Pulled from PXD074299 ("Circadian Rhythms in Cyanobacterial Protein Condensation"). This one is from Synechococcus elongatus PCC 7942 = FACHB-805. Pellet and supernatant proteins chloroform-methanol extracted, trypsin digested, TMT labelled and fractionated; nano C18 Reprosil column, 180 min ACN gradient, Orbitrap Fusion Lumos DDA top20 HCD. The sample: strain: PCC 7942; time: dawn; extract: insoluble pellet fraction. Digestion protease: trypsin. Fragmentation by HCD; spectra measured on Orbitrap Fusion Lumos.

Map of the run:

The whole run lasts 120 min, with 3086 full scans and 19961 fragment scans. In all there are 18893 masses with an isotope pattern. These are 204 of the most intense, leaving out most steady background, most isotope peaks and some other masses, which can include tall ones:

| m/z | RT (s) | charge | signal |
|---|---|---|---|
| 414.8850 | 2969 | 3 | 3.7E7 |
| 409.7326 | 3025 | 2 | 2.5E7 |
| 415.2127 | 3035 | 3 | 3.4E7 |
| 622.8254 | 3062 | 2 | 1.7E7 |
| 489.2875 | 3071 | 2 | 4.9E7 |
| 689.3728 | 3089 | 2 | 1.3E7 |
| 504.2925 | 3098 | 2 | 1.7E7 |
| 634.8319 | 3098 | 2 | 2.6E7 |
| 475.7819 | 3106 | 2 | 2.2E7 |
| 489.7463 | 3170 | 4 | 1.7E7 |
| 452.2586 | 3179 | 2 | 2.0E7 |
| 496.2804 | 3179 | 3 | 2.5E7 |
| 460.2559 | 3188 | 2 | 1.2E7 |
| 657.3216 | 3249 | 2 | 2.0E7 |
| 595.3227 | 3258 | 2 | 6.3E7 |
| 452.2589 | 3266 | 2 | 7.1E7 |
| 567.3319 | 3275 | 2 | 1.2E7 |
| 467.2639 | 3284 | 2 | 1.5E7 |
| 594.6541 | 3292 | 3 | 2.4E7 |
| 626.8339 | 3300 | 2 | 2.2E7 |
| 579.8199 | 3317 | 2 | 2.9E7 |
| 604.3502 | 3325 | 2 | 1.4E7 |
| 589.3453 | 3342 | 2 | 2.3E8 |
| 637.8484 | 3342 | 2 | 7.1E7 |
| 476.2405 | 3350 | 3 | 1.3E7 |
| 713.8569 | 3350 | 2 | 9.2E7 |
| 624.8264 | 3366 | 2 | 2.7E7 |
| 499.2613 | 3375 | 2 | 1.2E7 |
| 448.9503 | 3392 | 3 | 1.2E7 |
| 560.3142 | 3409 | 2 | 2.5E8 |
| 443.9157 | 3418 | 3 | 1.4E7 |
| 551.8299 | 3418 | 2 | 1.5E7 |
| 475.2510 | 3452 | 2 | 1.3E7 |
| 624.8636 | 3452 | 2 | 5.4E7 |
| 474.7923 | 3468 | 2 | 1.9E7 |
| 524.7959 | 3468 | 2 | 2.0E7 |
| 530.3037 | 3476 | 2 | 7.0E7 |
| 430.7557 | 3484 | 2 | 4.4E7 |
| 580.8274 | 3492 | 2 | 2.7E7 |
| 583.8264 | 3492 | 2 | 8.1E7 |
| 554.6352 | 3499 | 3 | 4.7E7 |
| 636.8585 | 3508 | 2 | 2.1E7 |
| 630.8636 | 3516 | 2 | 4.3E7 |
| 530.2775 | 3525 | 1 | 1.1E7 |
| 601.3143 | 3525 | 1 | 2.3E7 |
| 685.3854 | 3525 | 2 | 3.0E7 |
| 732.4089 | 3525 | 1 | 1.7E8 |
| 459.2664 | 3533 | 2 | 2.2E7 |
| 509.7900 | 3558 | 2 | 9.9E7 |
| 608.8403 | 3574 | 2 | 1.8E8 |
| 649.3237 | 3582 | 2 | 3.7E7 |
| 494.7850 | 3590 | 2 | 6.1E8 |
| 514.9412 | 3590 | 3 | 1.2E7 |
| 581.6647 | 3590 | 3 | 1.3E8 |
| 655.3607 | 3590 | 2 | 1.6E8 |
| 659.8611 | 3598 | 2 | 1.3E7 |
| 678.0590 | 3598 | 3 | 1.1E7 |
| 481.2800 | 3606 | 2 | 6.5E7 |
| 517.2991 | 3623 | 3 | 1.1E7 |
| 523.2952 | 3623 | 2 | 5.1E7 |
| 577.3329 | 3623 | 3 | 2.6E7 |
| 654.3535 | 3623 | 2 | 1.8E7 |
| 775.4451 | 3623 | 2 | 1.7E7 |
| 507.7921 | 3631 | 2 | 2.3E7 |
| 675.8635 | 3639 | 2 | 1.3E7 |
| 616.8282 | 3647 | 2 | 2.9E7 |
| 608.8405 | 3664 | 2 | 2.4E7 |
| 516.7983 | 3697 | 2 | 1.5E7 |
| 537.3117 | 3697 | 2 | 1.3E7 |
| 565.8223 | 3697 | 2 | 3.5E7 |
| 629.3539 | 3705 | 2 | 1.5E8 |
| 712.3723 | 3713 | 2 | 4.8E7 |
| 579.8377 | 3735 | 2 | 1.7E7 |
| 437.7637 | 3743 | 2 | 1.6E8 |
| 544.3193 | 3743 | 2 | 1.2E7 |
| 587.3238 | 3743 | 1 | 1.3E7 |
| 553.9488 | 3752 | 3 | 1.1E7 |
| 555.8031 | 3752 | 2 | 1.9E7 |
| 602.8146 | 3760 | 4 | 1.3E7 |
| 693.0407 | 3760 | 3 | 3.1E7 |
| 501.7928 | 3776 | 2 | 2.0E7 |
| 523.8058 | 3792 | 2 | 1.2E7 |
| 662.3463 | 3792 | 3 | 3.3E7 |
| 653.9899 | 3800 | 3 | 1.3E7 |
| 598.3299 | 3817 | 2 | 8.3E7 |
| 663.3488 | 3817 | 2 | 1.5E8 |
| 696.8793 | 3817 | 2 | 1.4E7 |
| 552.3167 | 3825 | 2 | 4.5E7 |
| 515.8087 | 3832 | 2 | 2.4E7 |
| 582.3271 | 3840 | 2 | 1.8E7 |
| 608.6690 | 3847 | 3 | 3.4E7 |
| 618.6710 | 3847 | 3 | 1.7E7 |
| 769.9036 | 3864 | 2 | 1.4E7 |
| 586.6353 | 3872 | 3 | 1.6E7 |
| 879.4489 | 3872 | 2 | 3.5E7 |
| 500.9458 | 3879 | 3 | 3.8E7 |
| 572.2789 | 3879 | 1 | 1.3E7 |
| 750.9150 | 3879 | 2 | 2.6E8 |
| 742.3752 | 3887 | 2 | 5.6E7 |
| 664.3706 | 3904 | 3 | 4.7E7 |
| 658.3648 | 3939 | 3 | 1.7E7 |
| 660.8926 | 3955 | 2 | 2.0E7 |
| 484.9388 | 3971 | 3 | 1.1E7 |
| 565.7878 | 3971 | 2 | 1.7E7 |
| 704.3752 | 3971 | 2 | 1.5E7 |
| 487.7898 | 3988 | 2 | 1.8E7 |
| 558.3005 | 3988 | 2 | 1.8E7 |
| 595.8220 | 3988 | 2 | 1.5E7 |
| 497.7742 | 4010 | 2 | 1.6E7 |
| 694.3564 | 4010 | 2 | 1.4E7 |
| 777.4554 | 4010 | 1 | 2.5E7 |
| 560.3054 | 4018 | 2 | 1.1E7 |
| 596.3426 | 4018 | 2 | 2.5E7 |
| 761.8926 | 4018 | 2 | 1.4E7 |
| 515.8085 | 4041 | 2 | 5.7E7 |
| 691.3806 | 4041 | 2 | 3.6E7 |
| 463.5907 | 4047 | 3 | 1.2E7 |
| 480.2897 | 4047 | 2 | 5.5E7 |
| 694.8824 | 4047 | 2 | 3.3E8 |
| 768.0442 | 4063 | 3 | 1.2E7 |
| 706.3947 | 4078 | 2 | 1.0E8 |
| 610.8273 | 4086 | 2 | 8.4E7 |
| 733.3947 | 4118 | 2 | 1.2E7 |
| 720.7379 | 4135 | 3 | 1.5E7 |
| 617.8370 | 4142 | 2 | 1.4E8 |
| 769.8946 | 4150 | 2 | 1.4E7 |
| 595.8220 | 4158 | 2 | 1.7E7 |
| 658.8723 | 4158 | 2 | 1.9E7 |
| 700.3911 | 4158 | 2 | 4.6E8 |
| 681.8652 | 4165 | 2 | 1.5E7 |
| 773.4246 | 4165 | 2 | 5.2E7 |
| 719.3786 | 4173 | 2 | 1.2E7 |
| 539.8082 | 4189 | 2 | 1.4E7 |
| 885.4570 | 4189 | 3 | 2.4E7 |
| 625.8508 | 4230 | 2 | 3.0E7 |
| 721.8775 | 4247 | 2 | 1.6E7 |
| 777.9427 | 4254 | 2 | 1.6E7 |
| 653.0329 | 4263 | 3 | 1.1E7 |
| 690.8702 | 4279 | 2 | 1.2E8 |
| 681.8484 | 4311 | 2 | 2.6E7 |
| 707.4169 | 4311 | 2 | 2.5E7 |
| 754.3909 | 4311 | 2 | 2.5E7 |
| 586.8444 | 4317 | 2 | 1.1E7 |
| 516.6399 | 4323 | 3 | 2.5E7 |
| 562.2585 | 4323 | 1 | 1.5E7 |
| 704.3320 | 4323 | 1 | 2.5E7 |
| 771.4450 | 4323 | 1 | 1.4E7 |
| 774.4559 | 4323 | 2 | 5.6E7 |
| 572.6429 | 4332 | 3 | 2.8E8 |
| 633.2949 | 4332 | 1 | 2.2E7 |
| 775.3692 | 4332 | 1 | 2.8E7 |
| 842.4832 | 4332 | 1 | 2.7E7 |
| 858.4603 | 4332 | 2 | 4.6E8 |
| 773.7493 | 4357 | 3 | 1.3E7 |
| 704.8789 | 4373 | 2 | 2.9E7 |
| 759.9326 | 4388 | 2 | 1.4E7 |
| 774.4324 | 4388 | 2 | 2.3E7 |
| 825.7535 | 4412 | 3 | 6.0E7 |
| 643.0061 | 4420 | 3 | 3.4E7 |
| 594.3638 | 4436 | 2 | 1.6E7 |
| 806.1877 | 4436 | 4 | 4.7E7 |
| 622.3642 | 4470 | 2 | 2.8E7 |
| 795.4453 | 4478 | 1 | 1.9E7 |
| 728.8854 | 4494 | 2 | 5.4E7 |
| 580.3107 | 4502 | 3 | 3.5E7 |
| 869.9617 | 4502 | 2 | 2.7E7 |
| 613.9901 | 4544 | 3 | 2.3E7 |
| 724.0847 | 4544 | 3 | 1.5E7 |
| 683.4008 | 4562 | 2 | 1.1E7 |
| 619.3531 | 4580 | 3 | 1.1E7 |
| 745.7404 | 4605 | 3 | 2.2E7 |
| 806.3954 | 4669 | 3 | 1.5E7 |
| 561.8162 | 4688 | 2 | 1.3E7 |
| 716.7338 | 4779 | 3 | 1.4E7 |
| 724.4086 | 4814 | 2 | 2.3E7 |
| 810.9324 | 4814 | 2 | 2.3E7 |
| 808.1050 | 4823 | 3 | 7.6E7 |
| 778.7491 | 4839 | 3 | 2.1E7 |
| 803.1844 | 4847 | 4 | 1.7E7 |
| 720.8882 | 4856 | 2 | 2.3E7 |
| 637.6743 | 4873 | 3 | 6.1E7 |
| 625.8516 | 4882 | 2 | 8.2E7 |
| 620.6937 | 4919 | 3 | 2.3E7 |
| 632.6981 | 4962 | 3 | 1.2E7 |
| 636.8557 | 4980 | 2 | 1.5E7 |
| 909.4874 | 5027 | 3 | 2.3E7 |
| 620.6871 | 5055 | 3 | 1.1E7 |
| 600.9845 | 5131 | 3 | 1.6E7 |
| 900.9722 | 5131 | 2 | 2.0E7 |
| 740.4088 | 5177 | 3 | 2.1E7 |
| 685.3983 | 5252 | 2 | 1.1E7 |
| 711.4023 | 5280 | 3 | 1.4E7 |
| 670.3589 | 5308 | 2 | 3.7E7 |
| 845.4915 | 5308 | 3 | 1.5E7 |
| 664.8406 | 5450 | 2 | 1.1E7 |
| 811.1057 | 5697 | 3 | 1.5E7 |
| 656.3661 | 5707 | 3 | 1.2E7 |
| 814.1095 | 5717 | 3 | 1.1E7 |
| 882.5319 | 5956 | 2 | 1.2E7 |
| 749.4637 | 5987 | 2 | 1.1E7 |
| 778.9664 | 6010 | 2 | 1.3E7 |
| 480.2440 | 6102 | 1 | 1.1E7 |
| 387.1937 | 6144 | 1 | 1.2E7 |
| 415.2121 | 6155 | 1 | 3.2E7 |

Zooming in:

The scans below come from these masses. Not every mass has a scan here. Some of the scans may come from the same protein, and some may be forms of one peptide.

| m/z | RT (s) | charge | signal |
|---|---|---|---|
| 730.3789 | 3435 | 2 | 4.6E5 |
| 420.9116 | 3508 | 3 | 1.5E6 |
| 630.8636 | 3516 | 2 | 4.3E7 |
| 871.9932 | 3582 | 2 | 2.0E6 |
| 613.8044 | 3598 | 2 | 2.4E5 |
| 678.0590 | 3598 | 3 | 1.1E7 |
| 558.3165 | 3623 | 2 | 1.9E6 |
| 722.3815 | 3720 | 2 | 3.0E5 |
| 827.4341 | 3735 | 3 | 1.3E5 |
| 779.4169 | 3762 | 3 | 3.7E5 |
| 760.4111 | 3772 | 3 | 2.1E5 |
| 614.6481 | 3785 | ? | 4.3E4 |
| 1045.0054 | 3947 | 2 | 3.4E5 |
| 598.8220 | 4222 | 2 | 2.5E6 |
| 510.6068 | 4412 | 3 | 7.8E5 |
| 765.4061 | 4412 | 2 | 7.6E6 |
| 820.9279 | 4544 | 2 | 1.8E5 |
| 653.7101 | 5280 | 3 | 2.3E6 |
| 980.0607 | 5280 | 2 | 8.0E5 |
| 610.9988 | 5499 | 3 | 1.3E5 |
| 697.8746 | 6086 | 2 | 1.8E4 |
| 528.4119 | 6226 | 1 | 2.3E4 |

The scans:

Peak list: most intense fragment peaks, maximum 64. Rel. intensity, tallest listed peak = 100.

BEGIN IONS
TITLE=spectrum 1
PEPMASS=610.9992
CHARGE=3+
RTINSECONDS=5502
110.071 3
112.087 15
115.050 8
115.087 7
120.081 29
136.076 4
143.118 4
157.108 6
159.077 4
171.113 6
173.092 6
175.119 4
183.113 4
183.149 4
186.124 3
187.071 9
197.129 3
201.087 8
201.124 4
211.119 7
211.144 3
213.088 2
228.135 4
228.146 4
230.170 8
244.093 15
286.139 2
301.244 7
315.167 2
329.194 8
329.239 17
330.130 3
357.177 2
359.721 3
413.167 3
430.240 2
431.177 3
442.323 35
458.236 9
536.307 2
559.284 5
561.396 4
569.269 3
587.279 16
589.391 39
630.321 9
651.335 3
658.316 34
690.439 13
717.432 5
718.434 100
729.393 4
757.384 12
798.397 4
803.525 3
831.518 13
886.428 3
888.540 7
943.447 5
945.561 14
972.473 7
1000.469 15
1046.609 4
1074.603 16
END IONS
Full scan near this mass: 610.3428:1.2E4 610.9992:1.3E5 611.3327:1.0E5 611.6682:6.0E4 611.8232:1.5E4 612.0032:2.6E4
Proposed sequence: (tmt)-VLFEIGGEVAEET(-h2o)AR 0.45; else other 0.55
Protein: Large ribosomal subunit protein uL16 (rplP, Q31L14), if the peptide is right
Ion assignments:
mz,ion
718.434,b4
589.391,b3
442.323,b2
658.316,y6
120.081,imm F
329.239,b1
587.279,y5
1074.603,b8
1000.469,y10
112.087,imm R-NH3
244.093,internal-GGE
945.561,b7
690.439,a4
831.518,b5
757.384,y7
458.236,y4
187.071,internal-GE
329.194,y3
230.170,whole tag
115.050,internal-GG
201.087,internal-AE
301.244,a1
888.540,b6
171.113,internal-IG
173.092,internal-AE-CO
157.108,y1-H2O
943.447,y9
561.396,a3
228.135,internal-IGG
1046.609,a8
175.119,y1
228.146,y2-H2O
159.077,internal-GE-CO
143.118,internal-IG-CO
413.167,internal-AEET(-h2o)
803.525,a5
569.269,y5-H2O
330.130,internal-AEE
886.428,y8
213.088,internal-ET(-h2o)
286.139,internal-GEV
357.177,internal-EIGG

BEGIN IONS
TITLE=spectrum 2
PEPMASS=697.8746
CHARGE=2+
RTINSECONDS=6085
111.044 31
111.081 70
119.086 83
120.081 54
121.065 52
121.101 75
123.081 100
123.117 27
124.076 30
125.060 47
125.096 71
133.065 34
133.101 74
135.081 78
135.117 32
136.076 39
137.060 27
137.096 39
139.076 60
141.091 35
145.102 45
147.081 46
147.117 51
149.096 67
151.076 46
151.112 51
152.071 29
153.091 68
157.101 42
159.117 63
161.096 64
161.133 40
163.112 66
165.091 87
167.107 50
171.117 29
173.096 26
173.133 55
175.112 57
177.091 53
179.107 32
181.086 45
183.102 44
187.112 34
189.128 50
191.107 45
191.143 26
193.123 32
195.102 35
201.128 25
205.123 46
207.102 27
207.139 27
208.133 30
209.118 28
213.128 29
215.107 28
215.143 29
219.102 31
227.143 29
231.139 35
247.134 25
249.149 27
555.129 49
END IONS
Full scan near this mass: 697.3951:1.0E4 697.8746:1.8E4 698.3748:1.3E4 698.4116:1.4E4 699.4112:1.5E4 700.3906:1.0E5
Proposed sequence: not identified

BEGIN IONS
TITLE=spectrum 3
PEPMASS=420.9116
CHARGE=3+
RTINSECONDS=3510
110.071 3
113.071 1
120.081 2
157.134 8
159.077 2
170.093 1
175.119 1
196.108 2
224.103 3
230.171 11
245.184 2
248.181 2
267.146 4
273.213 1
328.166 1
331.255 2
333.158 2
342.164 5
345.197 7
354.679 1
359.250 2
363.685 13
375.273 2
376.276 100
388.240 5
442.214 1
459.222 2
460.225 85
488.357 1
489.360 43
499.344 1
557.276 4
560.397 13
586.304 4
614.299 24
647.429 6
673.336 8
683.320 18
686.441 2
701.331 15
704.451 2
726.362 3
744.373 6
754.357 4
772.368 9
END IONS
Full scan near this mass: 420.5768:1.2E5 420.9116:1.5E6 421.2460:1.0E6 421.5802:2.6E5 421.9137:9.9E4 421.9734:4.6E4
Proposed sequence: (tmt)-DDPGSAIK(tmt) 0.99
Protein: Large ribosomal subunit protein uL10 (rplJ, Q31QK5)
Ion assignments:
mz,ion
376.276,y1
460.225,b2
489.360,y2
614.299,b4
683.320,b5-H2O
701.331,b5
560.397,y3
230.171,whole tag
772.368,b6
673.336,a5
345.197,b1
744.373,a6
647.429,y4
586.304,a4
754.357,b6-H2O
557.276,b3
159.077,internal-SA
704.451,y5
245.184,y2++
359.250,y1-NH3
686.441,y5-H2O
442.214,b2-H2O

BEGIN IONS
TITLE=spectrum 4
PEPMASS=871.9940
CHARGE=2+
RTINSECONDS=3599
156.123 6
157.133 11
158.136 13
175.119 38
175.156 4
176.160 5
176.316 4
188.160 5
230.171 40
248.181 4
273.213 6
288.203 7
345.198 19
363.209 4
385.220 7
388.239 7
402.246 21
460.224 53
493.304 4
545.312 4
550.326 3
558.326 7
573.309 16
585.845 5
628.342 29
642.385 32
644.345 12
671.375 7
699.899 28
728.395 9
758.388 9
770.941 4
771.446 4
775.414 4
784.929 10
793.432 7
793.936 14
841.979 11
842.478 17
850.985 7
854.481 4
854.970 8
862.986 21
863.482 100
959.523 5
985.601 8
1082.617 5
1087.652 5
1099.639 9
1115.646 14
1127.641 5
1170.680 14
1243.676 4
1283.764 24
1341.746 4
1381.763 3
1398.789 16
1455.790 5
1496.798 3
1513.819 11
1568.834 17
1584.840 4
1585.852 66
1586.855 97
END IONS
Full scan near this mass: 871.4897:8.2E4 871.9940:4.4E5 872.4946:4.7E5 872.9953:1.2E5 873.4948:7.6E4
Proposed sequence: (tmt)-DDLANK(tmt)PENIR 0.99
Protein: Elongation factor Ts (tsf, Q31K58)
Ion assignments:
mz,ion
863.482,precursor-NH3++
460.224,b2
230.171,whole tag
175.119,y1
642.385,y9++
628.342,y5
699.899,y10++
1283.764,y9
862.986,precursor-H2O++
402.246,y3
345.198,b1
573.309,b3
1398.789,y10
1115.646,b6
1170.680,y8
644.345,b4
728.395,b9++
758.388,b5
1099.639,y7
985.601,y6
288.203,y2
671.375,b8++
385.220,y3-NH3
558.326,b6++
1082.617,y7-NH3
1455.790,b9
1087.652,a6
585.845,y8++
1341.746,b8
545.312,a3
493.304,y6++
1381.763,y10-NH3
550.326,y7++

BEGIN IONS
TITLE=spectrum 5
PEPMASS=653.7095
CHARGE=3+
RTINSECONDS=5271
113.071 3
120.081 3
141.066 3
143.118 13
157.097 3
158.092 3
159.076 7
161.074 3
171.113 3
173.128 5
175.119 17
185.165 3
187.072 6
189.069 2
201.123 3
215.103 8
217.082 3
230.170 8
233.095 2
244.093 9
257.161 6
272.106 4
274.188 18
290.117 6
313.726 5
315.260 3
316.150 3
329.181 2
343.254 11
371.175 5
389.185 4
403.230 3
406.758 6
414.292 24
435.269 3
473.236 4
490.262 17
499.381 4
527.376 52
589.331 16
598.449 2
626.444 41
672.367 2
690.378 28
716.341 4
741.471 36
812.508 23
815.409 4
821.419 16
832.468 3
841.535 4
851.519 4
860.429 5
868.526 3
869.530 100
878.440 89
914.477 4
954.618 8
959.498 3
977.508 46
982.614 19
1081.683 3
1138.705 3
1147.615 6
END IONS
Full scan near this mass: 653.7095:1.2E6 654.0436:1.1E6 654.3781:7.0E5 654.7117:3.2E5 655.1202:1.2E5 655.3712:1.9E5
Proposed sequence: (tmt)-IALVN(deam)AGIVGMTVSEVR 0.99
Protein: Nitrogen regulatory protein P-II (glnB, P0A3F4)
Ion assignments:
mz,ion
869.530,b7
878.440,y8
527.376,b3
977.508,y9
626.444,b4
741.471,b5
690.378,y6
414.292,b2
812.508,b6
982.614,b8
274.188,y2
175.119,y1
490.262,y4
589.331,y5
821.419,y7
143.118,internal-GI-CO
343.254,b1
244.093,internal-N(deam)AG
954.618,a8
215.103,internal-VN(deam)
230.170,whole tag
159.076,internal-N(deam)A-CO
187.072,internal-N(deam)A
257.161,y2-NH3
290.117,internal-GMT
1147.615,y11
860.429,y8-H2O
173.128,internal-TV-CO
272.106,internal-GMT-H2O
499.381,a3
841.535,a7
851.519,b7-H2O
473.236,y4-NH3
389.185,internal-VGMT
217.082,internal-SE
403.230,y3
171.113,internal-GI
158.092,y1-NH3
315.260,a1
201.123,internal-TV
959.498,y9-H2O
157.097,internal-VG
316.150,internal-VSE
1138.705,b10
161.074,internal-GM-CO
1081.683,b9
233.095,internal-MT
189.069,internal-GM
672.367,y6-H2O
598.449,a4

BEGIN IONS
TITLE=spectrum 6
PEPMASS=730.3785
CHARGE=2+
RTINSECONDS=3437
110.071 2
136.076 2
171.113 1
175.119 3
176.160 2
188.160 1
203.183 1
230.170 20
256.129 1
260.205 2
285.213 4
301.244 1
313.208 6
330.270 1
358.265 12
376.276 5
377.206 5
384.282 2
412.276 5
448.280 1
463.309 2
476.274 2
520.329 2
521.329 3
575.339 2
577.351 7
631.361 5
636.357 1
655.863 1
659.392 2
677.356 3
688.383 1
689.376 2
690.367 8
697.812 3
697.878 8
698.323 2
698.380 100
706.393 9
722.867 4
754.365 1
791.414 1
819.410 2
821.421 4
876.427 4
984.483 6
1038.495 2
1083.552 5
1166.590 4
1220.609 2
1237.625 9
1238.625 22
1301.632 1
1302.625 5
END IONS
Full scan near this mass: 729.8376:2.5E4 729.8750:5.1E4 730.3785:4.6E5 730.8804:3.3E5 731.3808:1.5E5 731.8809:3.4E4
Proposed sequence: (tmt)-M(ox)VYDEGGSK(tmt) 0.99
Protein: Phosphoenolpyruvate synthase (Synpcc7942_0781, Q31Q56)
Ion assignments:
mz,ion
698.380,precursor-CH4SO++
230.170,whole tag
358.265,y1-H2O
706.393,y5
690.367,b4-CH4SO
577.351,y4
984.483,y7
376.276,y1
412.276,b2-CH4SO
377.206,b1
1083.552,y8
821.421,y6
876.427,b6-CH4SO
819.410,b5-CH4SO
520.329,y3
575.339,b3-CH4SO
463.309,y2
476.274,b2
136.076,imm Y
688.383,y5-H2O
754.365,b4
448.280,a2

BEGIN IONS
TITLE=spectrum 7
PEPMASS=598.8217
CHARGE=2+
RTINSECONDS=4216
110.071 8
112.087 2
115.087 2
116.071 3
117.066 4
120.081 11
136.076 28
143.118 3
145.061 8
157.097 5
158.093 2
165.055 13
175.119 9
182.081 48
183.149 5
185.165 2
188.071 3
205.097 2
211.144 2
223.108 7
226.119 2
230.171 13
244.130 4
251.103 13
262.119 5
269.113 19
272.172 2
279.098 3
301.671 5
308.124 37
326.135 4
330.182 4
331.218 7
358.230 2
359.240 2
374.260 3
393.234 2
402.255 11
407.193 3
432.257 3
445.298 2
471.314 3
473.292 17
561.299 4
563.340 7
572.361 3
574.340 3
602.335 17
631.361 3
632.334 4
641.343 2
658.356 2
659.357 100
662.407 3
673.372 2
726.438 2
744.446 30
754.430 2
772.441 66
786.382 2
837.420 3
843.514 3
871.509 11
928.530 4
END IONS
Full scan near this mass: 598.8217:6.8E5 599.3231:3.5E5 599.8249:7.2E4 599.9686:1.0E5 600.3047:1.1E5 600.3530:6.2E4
Proposed sequence: (tmt)-TAAEGLVGSY 0.99
Protein: Elongation factor Ts (tsf, Q31K58)
Ion assignments:
mz,ion
659.357,b5
772.441,b6
182.081,y1
308.124,y3-H2O
744.446,a6
136.076,imm Y
269.113,y2
473.292,b3
602.335,b4
230.171,whole tag
251.103,y2-H2O
871.509,b7
402.255,b2
145.061,internal-GS
331.218,b1
157.097,internal-VG
117.066,internal-GS-CO
244.130,internal-VGS
326.135,y3
928.530,b8
631.361,a5
843.514,a7
574.340,a4
407.193,y4-H2O
374.260,a2
445.298,a3
754.430,b6-H2O
641.343,b5-H2O
226.119,internal-VGS-H2O

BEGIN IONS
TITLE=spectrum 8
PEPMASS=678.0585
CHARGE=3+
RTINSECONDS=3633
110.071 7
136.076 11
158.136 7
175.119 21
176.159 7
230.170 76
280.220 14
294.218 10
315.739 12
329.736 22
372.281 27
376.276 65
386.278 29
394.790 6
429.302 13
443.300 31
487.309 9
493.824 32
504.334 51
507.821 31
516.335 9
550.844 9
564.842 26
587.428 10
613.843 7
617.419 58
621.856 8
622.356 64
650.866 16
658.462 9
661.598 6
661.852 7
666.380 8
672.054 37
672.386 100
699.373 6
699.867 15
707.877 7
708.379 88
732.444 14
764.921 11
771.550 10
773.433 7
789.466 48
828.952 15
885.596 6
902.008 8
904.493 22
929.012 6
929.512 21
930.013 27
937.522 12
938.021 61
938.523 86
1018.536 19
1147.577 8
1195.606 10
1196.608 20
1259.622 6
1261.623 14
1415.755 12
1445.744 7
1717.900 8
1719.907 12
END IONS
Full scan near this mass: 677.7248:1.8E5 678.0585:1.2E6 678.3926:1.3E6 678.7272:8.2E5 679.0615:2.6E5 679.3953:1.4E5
Proposed sequence: (tmt)-K(tmt)ALNENDGDLQK(tmt) 0.99
Protein: Elongation factor Ts (tsf, Q31K58)
Ion assignments:
mz,ion
672.386,precursor-NH3+++
708.379,b9++
230.170,whole tag
376.276,y1
622.356,b7++
617.419,y3
504.334,y2
789.466,y5
672.054,precursor-H2O+++
507.821,b5++
443.300,b4++
386.278,b3++
564.842,b6++
329.736,b2++
904.493,y6
1018.536,y7
650.866,b8++
828.952,b11++
699.867,b9-NH3++
732.444,y4
1261.623,y9
1415.755,b9
764.921,b10++
771.550,b3
587.428,b1
294.218,b1++
487.309,y2-NH3
658.462,b2
1147.577,y8
613.843,b7-NH3++
1445.744,y11
699.373,b9-H2O++
885.596,b4

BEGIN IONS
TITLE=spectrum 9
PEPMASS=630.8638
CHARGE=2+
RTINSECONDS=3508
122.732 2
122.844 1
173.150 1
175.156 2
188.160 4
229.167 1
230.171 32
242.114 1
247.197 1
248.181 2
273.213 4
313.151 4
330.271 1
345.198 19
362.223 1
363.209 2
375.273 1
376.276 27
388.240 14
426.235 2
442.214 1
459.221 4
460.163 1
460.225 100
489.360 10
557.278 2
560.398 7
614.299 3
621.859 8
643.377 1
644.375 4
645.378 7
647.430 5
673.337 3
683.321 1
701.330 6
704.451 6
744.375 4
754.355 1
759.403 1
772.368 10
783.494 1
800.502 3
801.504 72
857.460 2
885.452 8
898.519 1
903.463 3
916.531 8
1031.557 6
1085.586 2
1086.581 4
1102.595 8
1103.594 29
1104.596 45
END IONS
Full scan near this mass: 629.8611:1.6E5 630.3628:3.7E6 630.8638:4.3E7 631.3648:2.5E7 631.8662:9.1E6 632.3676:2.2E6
Same neutral mass as scan 3, at another charge and at about the same time. Shared peaks include scan 3's b4, b5, b6, y1, y2, y3, y4 and y5.
Proposed sequence: (tmt)-DDPGSAIK(tmt) 0.99
Protein: Large ribosomal subunit protein uL10 (rplJ, Q31QK5)
Ion assignments:
mz,ion
460.225,b2
801.504,y6
230.171,whole tag
376.276,y1
345.198,b1
772.368,b6
489.360,y2
885.452,b7
621.859,precursor-H2O++
916.531,y7
560.398,y3
704.451,y5
701.330,b5
647.430,y4
313.151,internal-PGSA
744.375,a6
614.299,b4
673.337,a5
557.278,b3
426.235,internal-PGSAI
857.460,a7
783.494,y6-H2O
683.321,b5-H2O
442.214,b2-H2O
754.355,b6-H2O
242.114,internal-PGS
898.519,y7-H2O

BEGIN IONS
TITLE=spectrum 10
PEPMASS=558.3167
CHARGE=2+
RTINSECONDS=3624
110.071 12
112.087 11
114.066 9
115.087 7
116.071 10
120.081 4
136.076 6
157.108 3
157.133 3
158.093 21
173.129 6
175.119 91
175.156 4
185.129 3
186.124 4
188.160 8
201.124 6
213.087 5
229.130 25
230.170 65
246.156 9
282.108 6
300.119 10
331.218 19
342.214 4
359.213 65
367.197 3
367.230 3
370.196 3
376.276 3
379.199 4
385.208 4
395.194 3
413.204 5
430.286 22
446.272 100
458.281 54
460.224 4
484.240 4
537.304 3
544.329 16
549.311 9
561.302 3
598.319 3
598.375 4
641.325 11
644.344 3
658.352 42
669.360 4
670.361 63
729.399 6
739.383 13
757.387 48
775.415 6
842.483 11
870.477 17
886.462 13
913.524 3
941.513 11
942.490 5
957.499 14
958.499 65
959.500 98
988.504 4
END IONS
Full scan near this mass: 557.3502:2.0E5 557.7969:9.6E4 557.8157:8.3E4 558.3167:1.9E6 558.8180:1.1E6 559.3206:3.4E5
Proposed sequence: (tmt)-EVPN(deam)SLAR 0.99
Protein: Large ribosomal subunit protein uL10 (rplJ, Q31QK5)
Ion assignments:
mz,ion
446.272,y4
175.119,y1
359.213,b1
230.170,whole tag
670.361,b4
458.281,b2
757.387,b5
658.352,y6
229.130,y2-NH3
430.286,a2
158.093,y1-NH3
331.218,a1
870.477,b6
739.383,b5-H2O
112.087,imm R-NH3
641.325,y6-NH3
842.483,a6
941.513,b7
300.119,internal-PN(deam)S
549.311,precursor-H2O++
246.156,y2
201.124,internal-SL
173.129,internal-SL-CO
282.108,internal-PN(deam)S-H2O
729.399,a5
213.087,internal-PN(deam)
413.204,internal-PN(deam)SL
484.240,internal-PN(deam)SLA
342.214,y3-NH3
913.524,a7
157.108,y1-H2O
157.133,internal-LA-CO
561.302,y5
185.129,internal-LA

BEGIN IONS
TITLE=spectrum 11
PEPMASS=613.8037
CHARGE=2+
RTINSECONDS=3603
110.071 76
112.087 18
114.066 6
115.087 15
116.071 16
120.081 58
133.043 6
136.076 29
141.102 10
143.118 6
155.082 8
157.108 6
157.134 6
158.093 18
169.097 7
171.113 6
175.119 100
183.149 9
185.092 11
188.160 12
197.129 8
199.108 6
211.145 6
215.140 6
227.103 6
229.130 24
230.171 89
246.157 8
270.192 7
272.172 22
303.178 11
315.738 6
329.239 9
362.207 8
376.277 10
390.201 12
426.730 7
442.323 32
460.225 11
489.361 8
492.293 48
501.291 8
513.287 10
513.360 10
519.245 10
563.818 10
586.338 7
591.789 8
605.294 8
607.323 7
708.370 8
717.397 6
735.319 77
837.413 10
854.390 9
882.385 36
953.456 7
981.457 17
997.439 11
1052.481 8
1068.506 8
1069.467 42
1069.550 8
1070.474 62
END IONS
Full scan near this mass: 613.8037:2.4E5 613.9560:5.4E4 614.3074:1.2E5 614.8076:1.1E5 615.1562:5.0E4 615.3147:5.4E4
Proposed sequence: (tmt)-C(cam)ETDFVAR 0.99
Protein: Elongation factor Ts (tsf, Q31K58)
Ion assignments:
mz,ion
175.119,y1
230.171,whole tag
735.319,b4
120.081,imm F
492.293,y4
882.385,b5
229.130,y2-NH3
158.093,y1-NH3
112.087,imm R-NH3
981.457,b6
390.201,b1
837.413,y7
519.245,b2
854.390,a5
246.157,y2
362.207,a1
708.370,y6
605.294,precursor-NH3++
607.323,y5
953.456,a6
157.108,y1-H2O
133.043,imm C(cam)

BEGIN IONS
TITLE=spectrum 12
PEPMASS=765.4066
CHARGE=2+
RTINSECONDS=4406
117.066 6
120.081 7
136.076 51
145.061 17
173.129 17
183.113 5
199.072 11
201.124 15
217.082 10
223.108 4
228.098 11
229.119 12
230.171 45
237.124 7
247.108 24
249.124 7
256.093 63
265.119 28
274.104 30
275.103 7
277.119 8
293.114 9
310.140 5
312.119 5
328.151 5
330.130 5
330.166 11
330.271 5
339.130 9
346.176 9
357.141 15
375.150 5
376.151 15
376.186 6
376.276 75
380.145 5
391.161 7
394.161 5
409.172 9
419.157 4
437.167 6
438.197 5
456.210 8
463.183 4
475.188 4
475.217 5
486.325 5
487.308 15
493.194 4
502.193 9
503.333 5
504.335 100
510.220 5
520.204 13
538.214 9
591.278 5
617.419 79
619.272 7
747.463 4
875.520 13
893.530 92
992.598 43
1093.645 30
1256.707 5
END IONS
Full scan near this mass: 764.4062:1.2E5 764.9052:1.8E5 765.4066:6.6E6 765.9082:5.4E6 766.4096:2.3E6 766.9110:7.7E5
Proposed sequence: GSEYTVEFLQK(tmt) 0.99
Protein: Nitrogen regulatory protein P-II (glnB, P0A3F4)
Ion assignments:
mz,ion
504.335,y2
893.530,y5
617.419,y3
376.276,y1
256.093,b3-H2O
136.076,imm Y
230.171,whole tag
992.598,y6
1093.645,y7
274.104,b3
265.119,internal-YT
247.108,internal-YT-H2O
173.129,internal-TV-CO
145.061,b2
201.124,internal-TV
487.308,y2-NH3
376.151,internal-EYT-H2O
520.204,b5-H2O
875.520,y5-H2O
229.119,internal-VE
199.072,internal-SE-H2O
330.166,internal-TVE
217.082,internal-SE
293.114,internal-EY
538.214,b5
409.172,a4
277.119,internal-EF
275.103,internal-EY-H2O
237.124,internal-YT-CO
619.272,b6-H2O
249.124,internal-EF-CO
120.081,imm F
437.167,b4
117.066,a2
376.186,internal-VEF
394.161,internal-EYT
380.145,internal-SEY
183.113,internal-TV-H2O
510.220,a5
486.325,y2-H2O
1256.707,y8
747.463,y4-NH3
419.157,b4-H2O

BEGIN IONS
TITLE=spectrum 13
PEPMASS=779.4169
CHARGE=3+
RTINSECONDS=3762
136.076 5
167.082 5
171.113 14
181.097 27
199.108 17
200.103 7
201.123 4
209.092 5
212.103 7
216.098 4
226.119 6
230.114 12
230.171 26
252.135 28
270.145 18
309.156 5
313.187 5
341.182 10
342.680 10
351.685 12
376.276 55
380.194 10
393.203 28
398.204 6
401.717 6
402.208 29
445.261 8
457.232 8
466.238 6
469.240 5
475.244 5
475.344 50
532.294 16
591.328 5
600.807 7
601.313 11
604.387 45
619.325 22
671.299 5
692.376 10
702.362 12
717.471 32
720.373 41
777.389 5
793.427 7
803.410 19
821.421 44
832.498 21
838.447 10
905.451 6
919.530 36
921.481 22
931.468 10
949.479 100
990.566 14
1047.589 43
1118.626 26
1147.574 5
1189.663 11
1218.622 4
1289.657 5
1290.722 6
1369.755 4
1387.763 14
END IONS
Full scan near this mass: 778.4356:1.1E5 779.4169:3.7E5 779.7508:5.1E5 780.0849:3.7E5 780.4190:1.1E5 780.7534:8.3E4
Proposed sequence: (tmt)-GGTSSTTQPTAAGASDLEVK(tmt) 0.99
Protein: Bicarbonate-binding protein CmpA (cmpA, P39660)
Ion assignments:
mz,ion
949.479,b8
376.276,y1
475.344,y2
604.387,y3
821.421,b7
1047.589,y8
720.373,b6
919.530,y6
717.471,y4
252.135,internal-PTA-H2O
181.097,internal-PT-H2O
230.171,whole tag
1118.626,y9
619.325,b5
921.481,a8
832.498,y5
803.410,b7-H2O
270.145,internal-PTA
199.108,internal-PT
532.294,b4
1387.763,y12
171.113,internal-PT-CO
990.566,y7
230.114,internal-TQ
702.362,b6-H2O
1189.663,y10
601.313,b5-H2O
341.182,internal-PTAA
931.468,b8-H2O
692.376,a6
457.232,internal-DLEV
445.261,b3
793.427,a7
200.103,internal-AAG
212.103,internal-TQ-H2O
398.204,internal-QPTA
226.119,internal-QP
1290.722,y11
1147.574,b10
469.240,internal-PTAAGA
591.328,a5
1289.657,b12
216.098,internal-GAS
1369.755,y12-H2O
1218.622,b11

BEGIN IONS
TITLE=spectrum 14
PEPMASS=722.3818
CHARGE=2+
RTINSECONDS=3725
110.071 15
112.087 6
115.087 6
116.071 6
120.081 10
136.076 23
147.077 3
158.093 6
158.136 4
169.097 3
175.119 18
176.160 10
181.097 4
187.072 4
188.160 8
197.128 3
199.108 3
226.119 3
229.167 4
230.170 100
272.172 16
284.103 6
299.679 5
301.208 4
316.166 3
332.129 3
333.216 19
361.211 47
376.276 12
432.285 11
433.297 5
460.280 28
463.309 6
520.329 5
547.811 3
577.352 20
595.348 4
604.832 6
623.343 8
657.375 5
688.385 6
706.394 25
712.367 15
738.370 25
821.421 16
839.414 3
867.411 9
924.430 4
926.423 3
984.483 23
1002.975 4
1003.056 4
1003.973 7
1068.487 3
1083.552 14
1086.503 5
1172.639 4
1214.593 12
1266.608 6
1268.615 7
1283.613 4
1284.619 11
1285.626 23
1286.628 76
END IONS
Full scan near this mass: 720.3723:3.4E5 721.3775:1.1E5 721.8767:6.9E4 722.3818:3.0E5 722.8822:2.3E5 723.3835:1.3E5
Compared with scan 6, this peptide measures about 15.99 Da lighter. Shared peaks include that scan's y1, y2, y3, y4, y5, y6, y7 and y8. Moved by the same mass: scan 6's b1 to 361.211, b2 to 460.280, b4 to 738.370.
Proposed sequence: (tmt)-MVYDEGGSK(tmt) 0.99
Protein: Phosphoenolpyruvate synthase (Synpcc7942_0781, Q31Q56)
Ion assignments:
mz,ion
230.170,whole tag
361.211,b1
460.280,b2
706.394,y5
738.370,b4
136.076,imm Y
984.483,y7
577.352,y4
333.216,a1
821.421,y6
1083.552,y8
376.276,y1
432.285,a2
867.411,b5
623.343,b3
688.385,y5-H2O
463.309,y2
520.329,y3
924.430,b6
595.348,a3
187.072,internal-EG
839.414,a5
1068.487,b8

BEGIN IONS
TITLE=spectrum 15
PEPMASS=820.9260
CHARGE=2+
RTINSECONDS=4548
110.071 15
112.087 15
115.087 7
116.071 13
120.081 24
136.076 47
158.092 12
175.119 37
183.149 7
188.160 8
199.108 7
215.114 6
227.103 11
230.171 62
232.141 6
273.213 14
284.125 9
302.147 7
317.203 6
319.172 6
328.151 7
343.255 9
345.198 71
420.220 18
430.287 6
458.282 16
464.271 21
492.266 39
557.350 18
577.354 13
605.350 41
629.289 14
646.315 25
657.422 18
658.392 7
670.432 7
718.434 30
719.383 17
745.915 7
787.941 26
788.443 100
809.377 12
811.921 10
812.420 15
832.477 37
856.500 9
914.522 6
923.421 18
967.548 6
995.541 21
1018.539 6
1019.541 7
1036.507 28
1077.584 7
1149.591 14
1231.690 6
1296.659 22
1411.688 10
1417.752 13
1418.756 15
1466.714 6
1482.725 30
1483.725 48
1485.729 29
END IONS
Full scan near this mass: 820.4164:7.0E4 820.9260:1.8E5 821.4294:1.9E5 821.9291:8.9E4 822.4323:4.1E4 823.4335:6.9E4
Proposed sequence: (tmt)-DFILNYPQ(deam)TSGR 0.95
Protein: Bicarbonate-binding protein CmpA (cmpA, P39660)
Ion assignments:
mz,ion
345.198,b1
230.171,whole tag
136.076,imm Y
605.350,b3
492.266,b2
832.477,b5
175.119,y1
718.434,b4
1036.507,y9
646.315,y6
120.081,imm F
1296.659,y11
995.541,b6
464.271,a2
923.421,y8
420.220,y4
812.420,precursor-NH3++
112.087,imm R-NH3
629.289,y6-NH3
1149.591,y10
577.354,a3
158.092,y1-NH3
809.377,y7
227.103,internal-PQ(deam)
811.921,precursor-H2O++
328.151,internal-PQ(deam)T
302.147,y3-NH3
199.108,internal-PQ(deam)-CO
215.114,y2-NH3
317.203,a1
967.548,a6
319.172,y3
232.141,y2

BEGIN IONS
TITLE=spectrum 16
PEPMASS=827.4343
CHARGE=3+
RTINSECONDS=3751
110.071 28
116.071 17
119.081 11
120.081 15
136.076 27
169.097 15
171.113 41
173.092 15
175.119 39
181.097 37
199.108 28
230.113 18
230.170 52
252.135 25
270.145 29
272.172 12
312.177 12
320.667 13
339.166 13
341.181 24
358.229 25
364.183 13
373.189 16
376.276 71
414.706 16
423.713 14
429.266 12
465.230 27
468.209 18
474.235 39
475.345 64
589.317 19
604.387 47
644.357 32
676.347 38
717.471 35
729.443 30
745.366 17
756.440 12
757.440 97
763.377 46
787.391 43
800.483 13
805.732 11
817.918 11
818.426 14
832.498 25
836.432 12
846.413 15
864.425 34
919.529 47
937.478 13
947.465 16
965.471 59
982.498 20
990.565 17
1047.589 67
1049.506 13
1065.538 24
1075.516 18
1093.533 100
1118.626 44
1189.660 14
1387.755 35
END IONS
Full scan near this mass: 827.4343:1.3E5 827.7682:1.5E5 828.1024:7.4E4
Compared with scan 13, this peptide measures about 144.05 Da heavier. Recurring here: scan 13's y4, y5, y6, y7, y8, y9, y10 and y12. Moved by the same mass: scan 13's b3 to 589.317 (b5 here), b4 to 676.347 (b6 here), b5 to 763.377 (b7 here), b6 to 864.425 (b8 here), b7 to 965.471 (b9 here).
Proposed sequence: (tmt)-SGGGTSSTTQPTAAGASDLEVK(tmt) 0.99
Protein: Bicarbonate-binding protein CmpA (cmpA, P39660)
Ion assignments:
mz,ion
1093.533,b10
376.276,y1
1047.589,y8
475.345,y2
965.471,b9
230.170,whole tag
604.387,y3
919.529,y6
763.377,b7
1118.626,y9
171.113,internal-PT-CO
676.347,b6
181.097,internal-PT-H2O
1387.755,y12
717.471,y4
864.425,b8
270.145,internal-PTA
199.108,internal-PT
832.498,y5
252.135,internal-PTA-H2O
1065.538,a10
341.181,internal-PTAA
589.317,b5
1075.516,b10-H2O
230.113,internal-TQ
990.565,y7
745.366,b7-H2O
947.465,b9-H2O
846.413,b8-H2O
173.092,internal-TA
1189.660,y10
937.478,a9
836.432,a8

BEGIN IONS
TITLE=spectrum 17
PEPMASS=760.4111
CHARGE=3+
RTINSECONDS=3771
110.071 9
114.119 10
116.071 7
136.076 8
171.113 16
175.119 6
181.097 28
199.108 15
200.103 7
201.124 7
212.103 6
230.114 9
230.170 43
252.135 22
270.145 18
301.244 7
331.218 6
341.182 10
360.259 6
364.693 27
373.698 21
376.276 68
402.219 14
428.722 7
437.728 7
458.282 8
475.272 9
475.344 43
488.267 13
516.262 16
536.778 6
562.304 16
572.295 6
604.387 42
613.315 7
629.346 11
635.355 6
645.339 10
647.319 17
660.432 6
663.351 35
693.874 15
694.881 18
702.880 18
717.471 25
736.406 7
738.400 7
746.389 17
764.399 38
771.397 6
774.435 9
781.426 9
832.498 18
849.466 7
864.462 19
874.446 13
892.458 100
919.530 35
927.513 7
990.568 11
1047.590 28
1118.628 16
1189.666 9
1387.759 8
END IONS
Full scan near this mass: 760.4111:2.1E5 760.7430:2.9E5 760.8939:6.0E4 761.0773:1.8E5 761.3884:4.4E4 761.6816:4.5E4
Compared with scan 13, this peptide measures about 57.02 Da lighter. Recurring here: that scan's y4, y5, y6, y7, y8, y9, y10 and y12. Shifted by that mass: scan 13's b4 to 475.272 (b3 here), b5 to 562.304 (b4 here), b6 to 663.351 (b5 here), b7 to 764.399 (b6 here), b8 to 892.458 (b7 here).
Proposed sequence: (tmt)-GTSSTTQPTAAGASDLEVK(tmt) 0.99
Protein: Bicarbonate-binding protein CmpA (cmpA, P39660)
Ion assignments:
mz,ion
892.458,b7
376.276,y1
475.344,y2
230.170,whole tag
604.387,y3
764.399,b6
663.351,b5
919.530,y6
181.097,internal-PT-H2O
1047.590,y8
717.471,y4
252.135,internal-PTA-H2O
864.462,a7
270.145,internal-PTA
832.498,y5
746.389,b6-H2O
171.113,internal-PT-CO
562.304,b4
1118.628,y9
199.108,internal-PT
874.446,b7-H2O
990.568,y7
645.339,b5-H2O
341.182,internal-PTAA
475.272,b3
230.114,internal-TQ
1189.666,y10
1387.759,y12
200.103,internal-AAG
736.406,a6
212.103,internal-TQ-H2O
635.355,a5

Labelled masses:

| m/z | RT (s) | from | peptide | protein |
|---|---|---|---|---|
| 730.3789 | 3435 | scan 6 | (tmt)-M(ox)VYDEGGSK(tmt) | Phosphoenolpyruvate synthase (Q31Q56) |
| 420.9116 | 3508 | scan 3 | (tmt)-DDPGSAIK(tmt) | rplJ |
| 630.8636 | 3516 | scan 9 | (tmt)-DDPGSAIK(tmt) | rplJ |
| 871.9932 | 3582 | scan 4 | (tmt)-DDLANK(tmt)PENIR | tsf |
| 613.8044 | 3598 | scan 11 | (tmt)-C(cam)ETDFVAR | tsf |
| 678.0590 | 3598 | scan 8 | (tmt)-K(tmt)ALNENDGDLQK(tmt) | tsf |
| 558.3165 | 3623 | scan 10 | (tmt)-EVPN(deam)SLAR | rplJ |
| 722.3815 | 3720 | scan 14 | (tmt)-MVYDEGGSK(tmt) | Phosphoenolpyruvate synthase (Q31Q56) |
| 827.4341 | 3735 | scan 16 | (tmt)-SGGGTSSTTQPTAAGASDLEVK(tmt) | cmpA |
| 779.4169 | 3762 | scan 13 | (tmt)-GGTSSTTQPTAAGASDLEVK(tmt) | cmpA |
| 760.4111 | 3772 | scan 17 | (tmt)-GTSSTTQPTAAGASDLEVK(tmt) | cmpA |
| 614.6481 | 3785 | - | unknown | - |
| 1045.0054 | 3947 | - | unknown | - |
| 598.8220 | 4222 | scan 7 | (tmt)-TAAEGLVGSY | tsf |
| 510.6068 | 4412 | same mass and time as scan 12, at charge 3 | GSEYTVEFLQK(tmt) | glnB |
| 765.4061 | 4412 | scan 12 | GSEYTVEFLQK(tmt) | glnB |
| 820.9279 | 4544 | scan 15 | (tmt)-DFILNYPQ(deam)TSGR | cmpA |
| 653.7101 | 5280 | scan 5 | (tmt)-IALVN(deam)AGIVGMTVSEVR | glnB |
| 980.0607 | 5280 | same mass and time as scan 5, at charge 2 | (tmt)-IALVN(deam)AGIVGMTVSEVR | glnB |
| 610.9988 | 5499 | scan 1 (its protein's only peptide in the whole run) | (tmt)-VLFEIGGEVAEET(-h2o)AR (only a guess) | rplP, if the peptide is right (rests on one peptide) |
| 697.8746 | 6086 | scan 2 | unknown | - |
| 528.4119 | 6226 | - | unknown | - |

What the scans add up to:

- Scans 3, 9 and 10: 2 peptides of Large ribosomal subunit protein uL10 (rplJ, Q31QK5). These scans cover residues 88-95 and 157-164 of its 175 residues.
- Scans 4, 7, 8 and 11: 4 peptides of Elongation factor Ts (tsf, Q31K58). These scans cover residues 25-36, 56-65, 80-87 and 132-142 of its 221 residues.
- Scans 5 and 12: 2 peptides of Nitrogen regulatory protein P-II (glnB, P0A3F4). These scans cover residues 18-34 and 48-58 of its 112 residues.
- Scans 13, 15, 16 and 17: 4 peptides of Bicarbonate-binding protein CmpA (cmpA, P39660). These scans cover residues 36-57 and 171-182 of its 450 residues.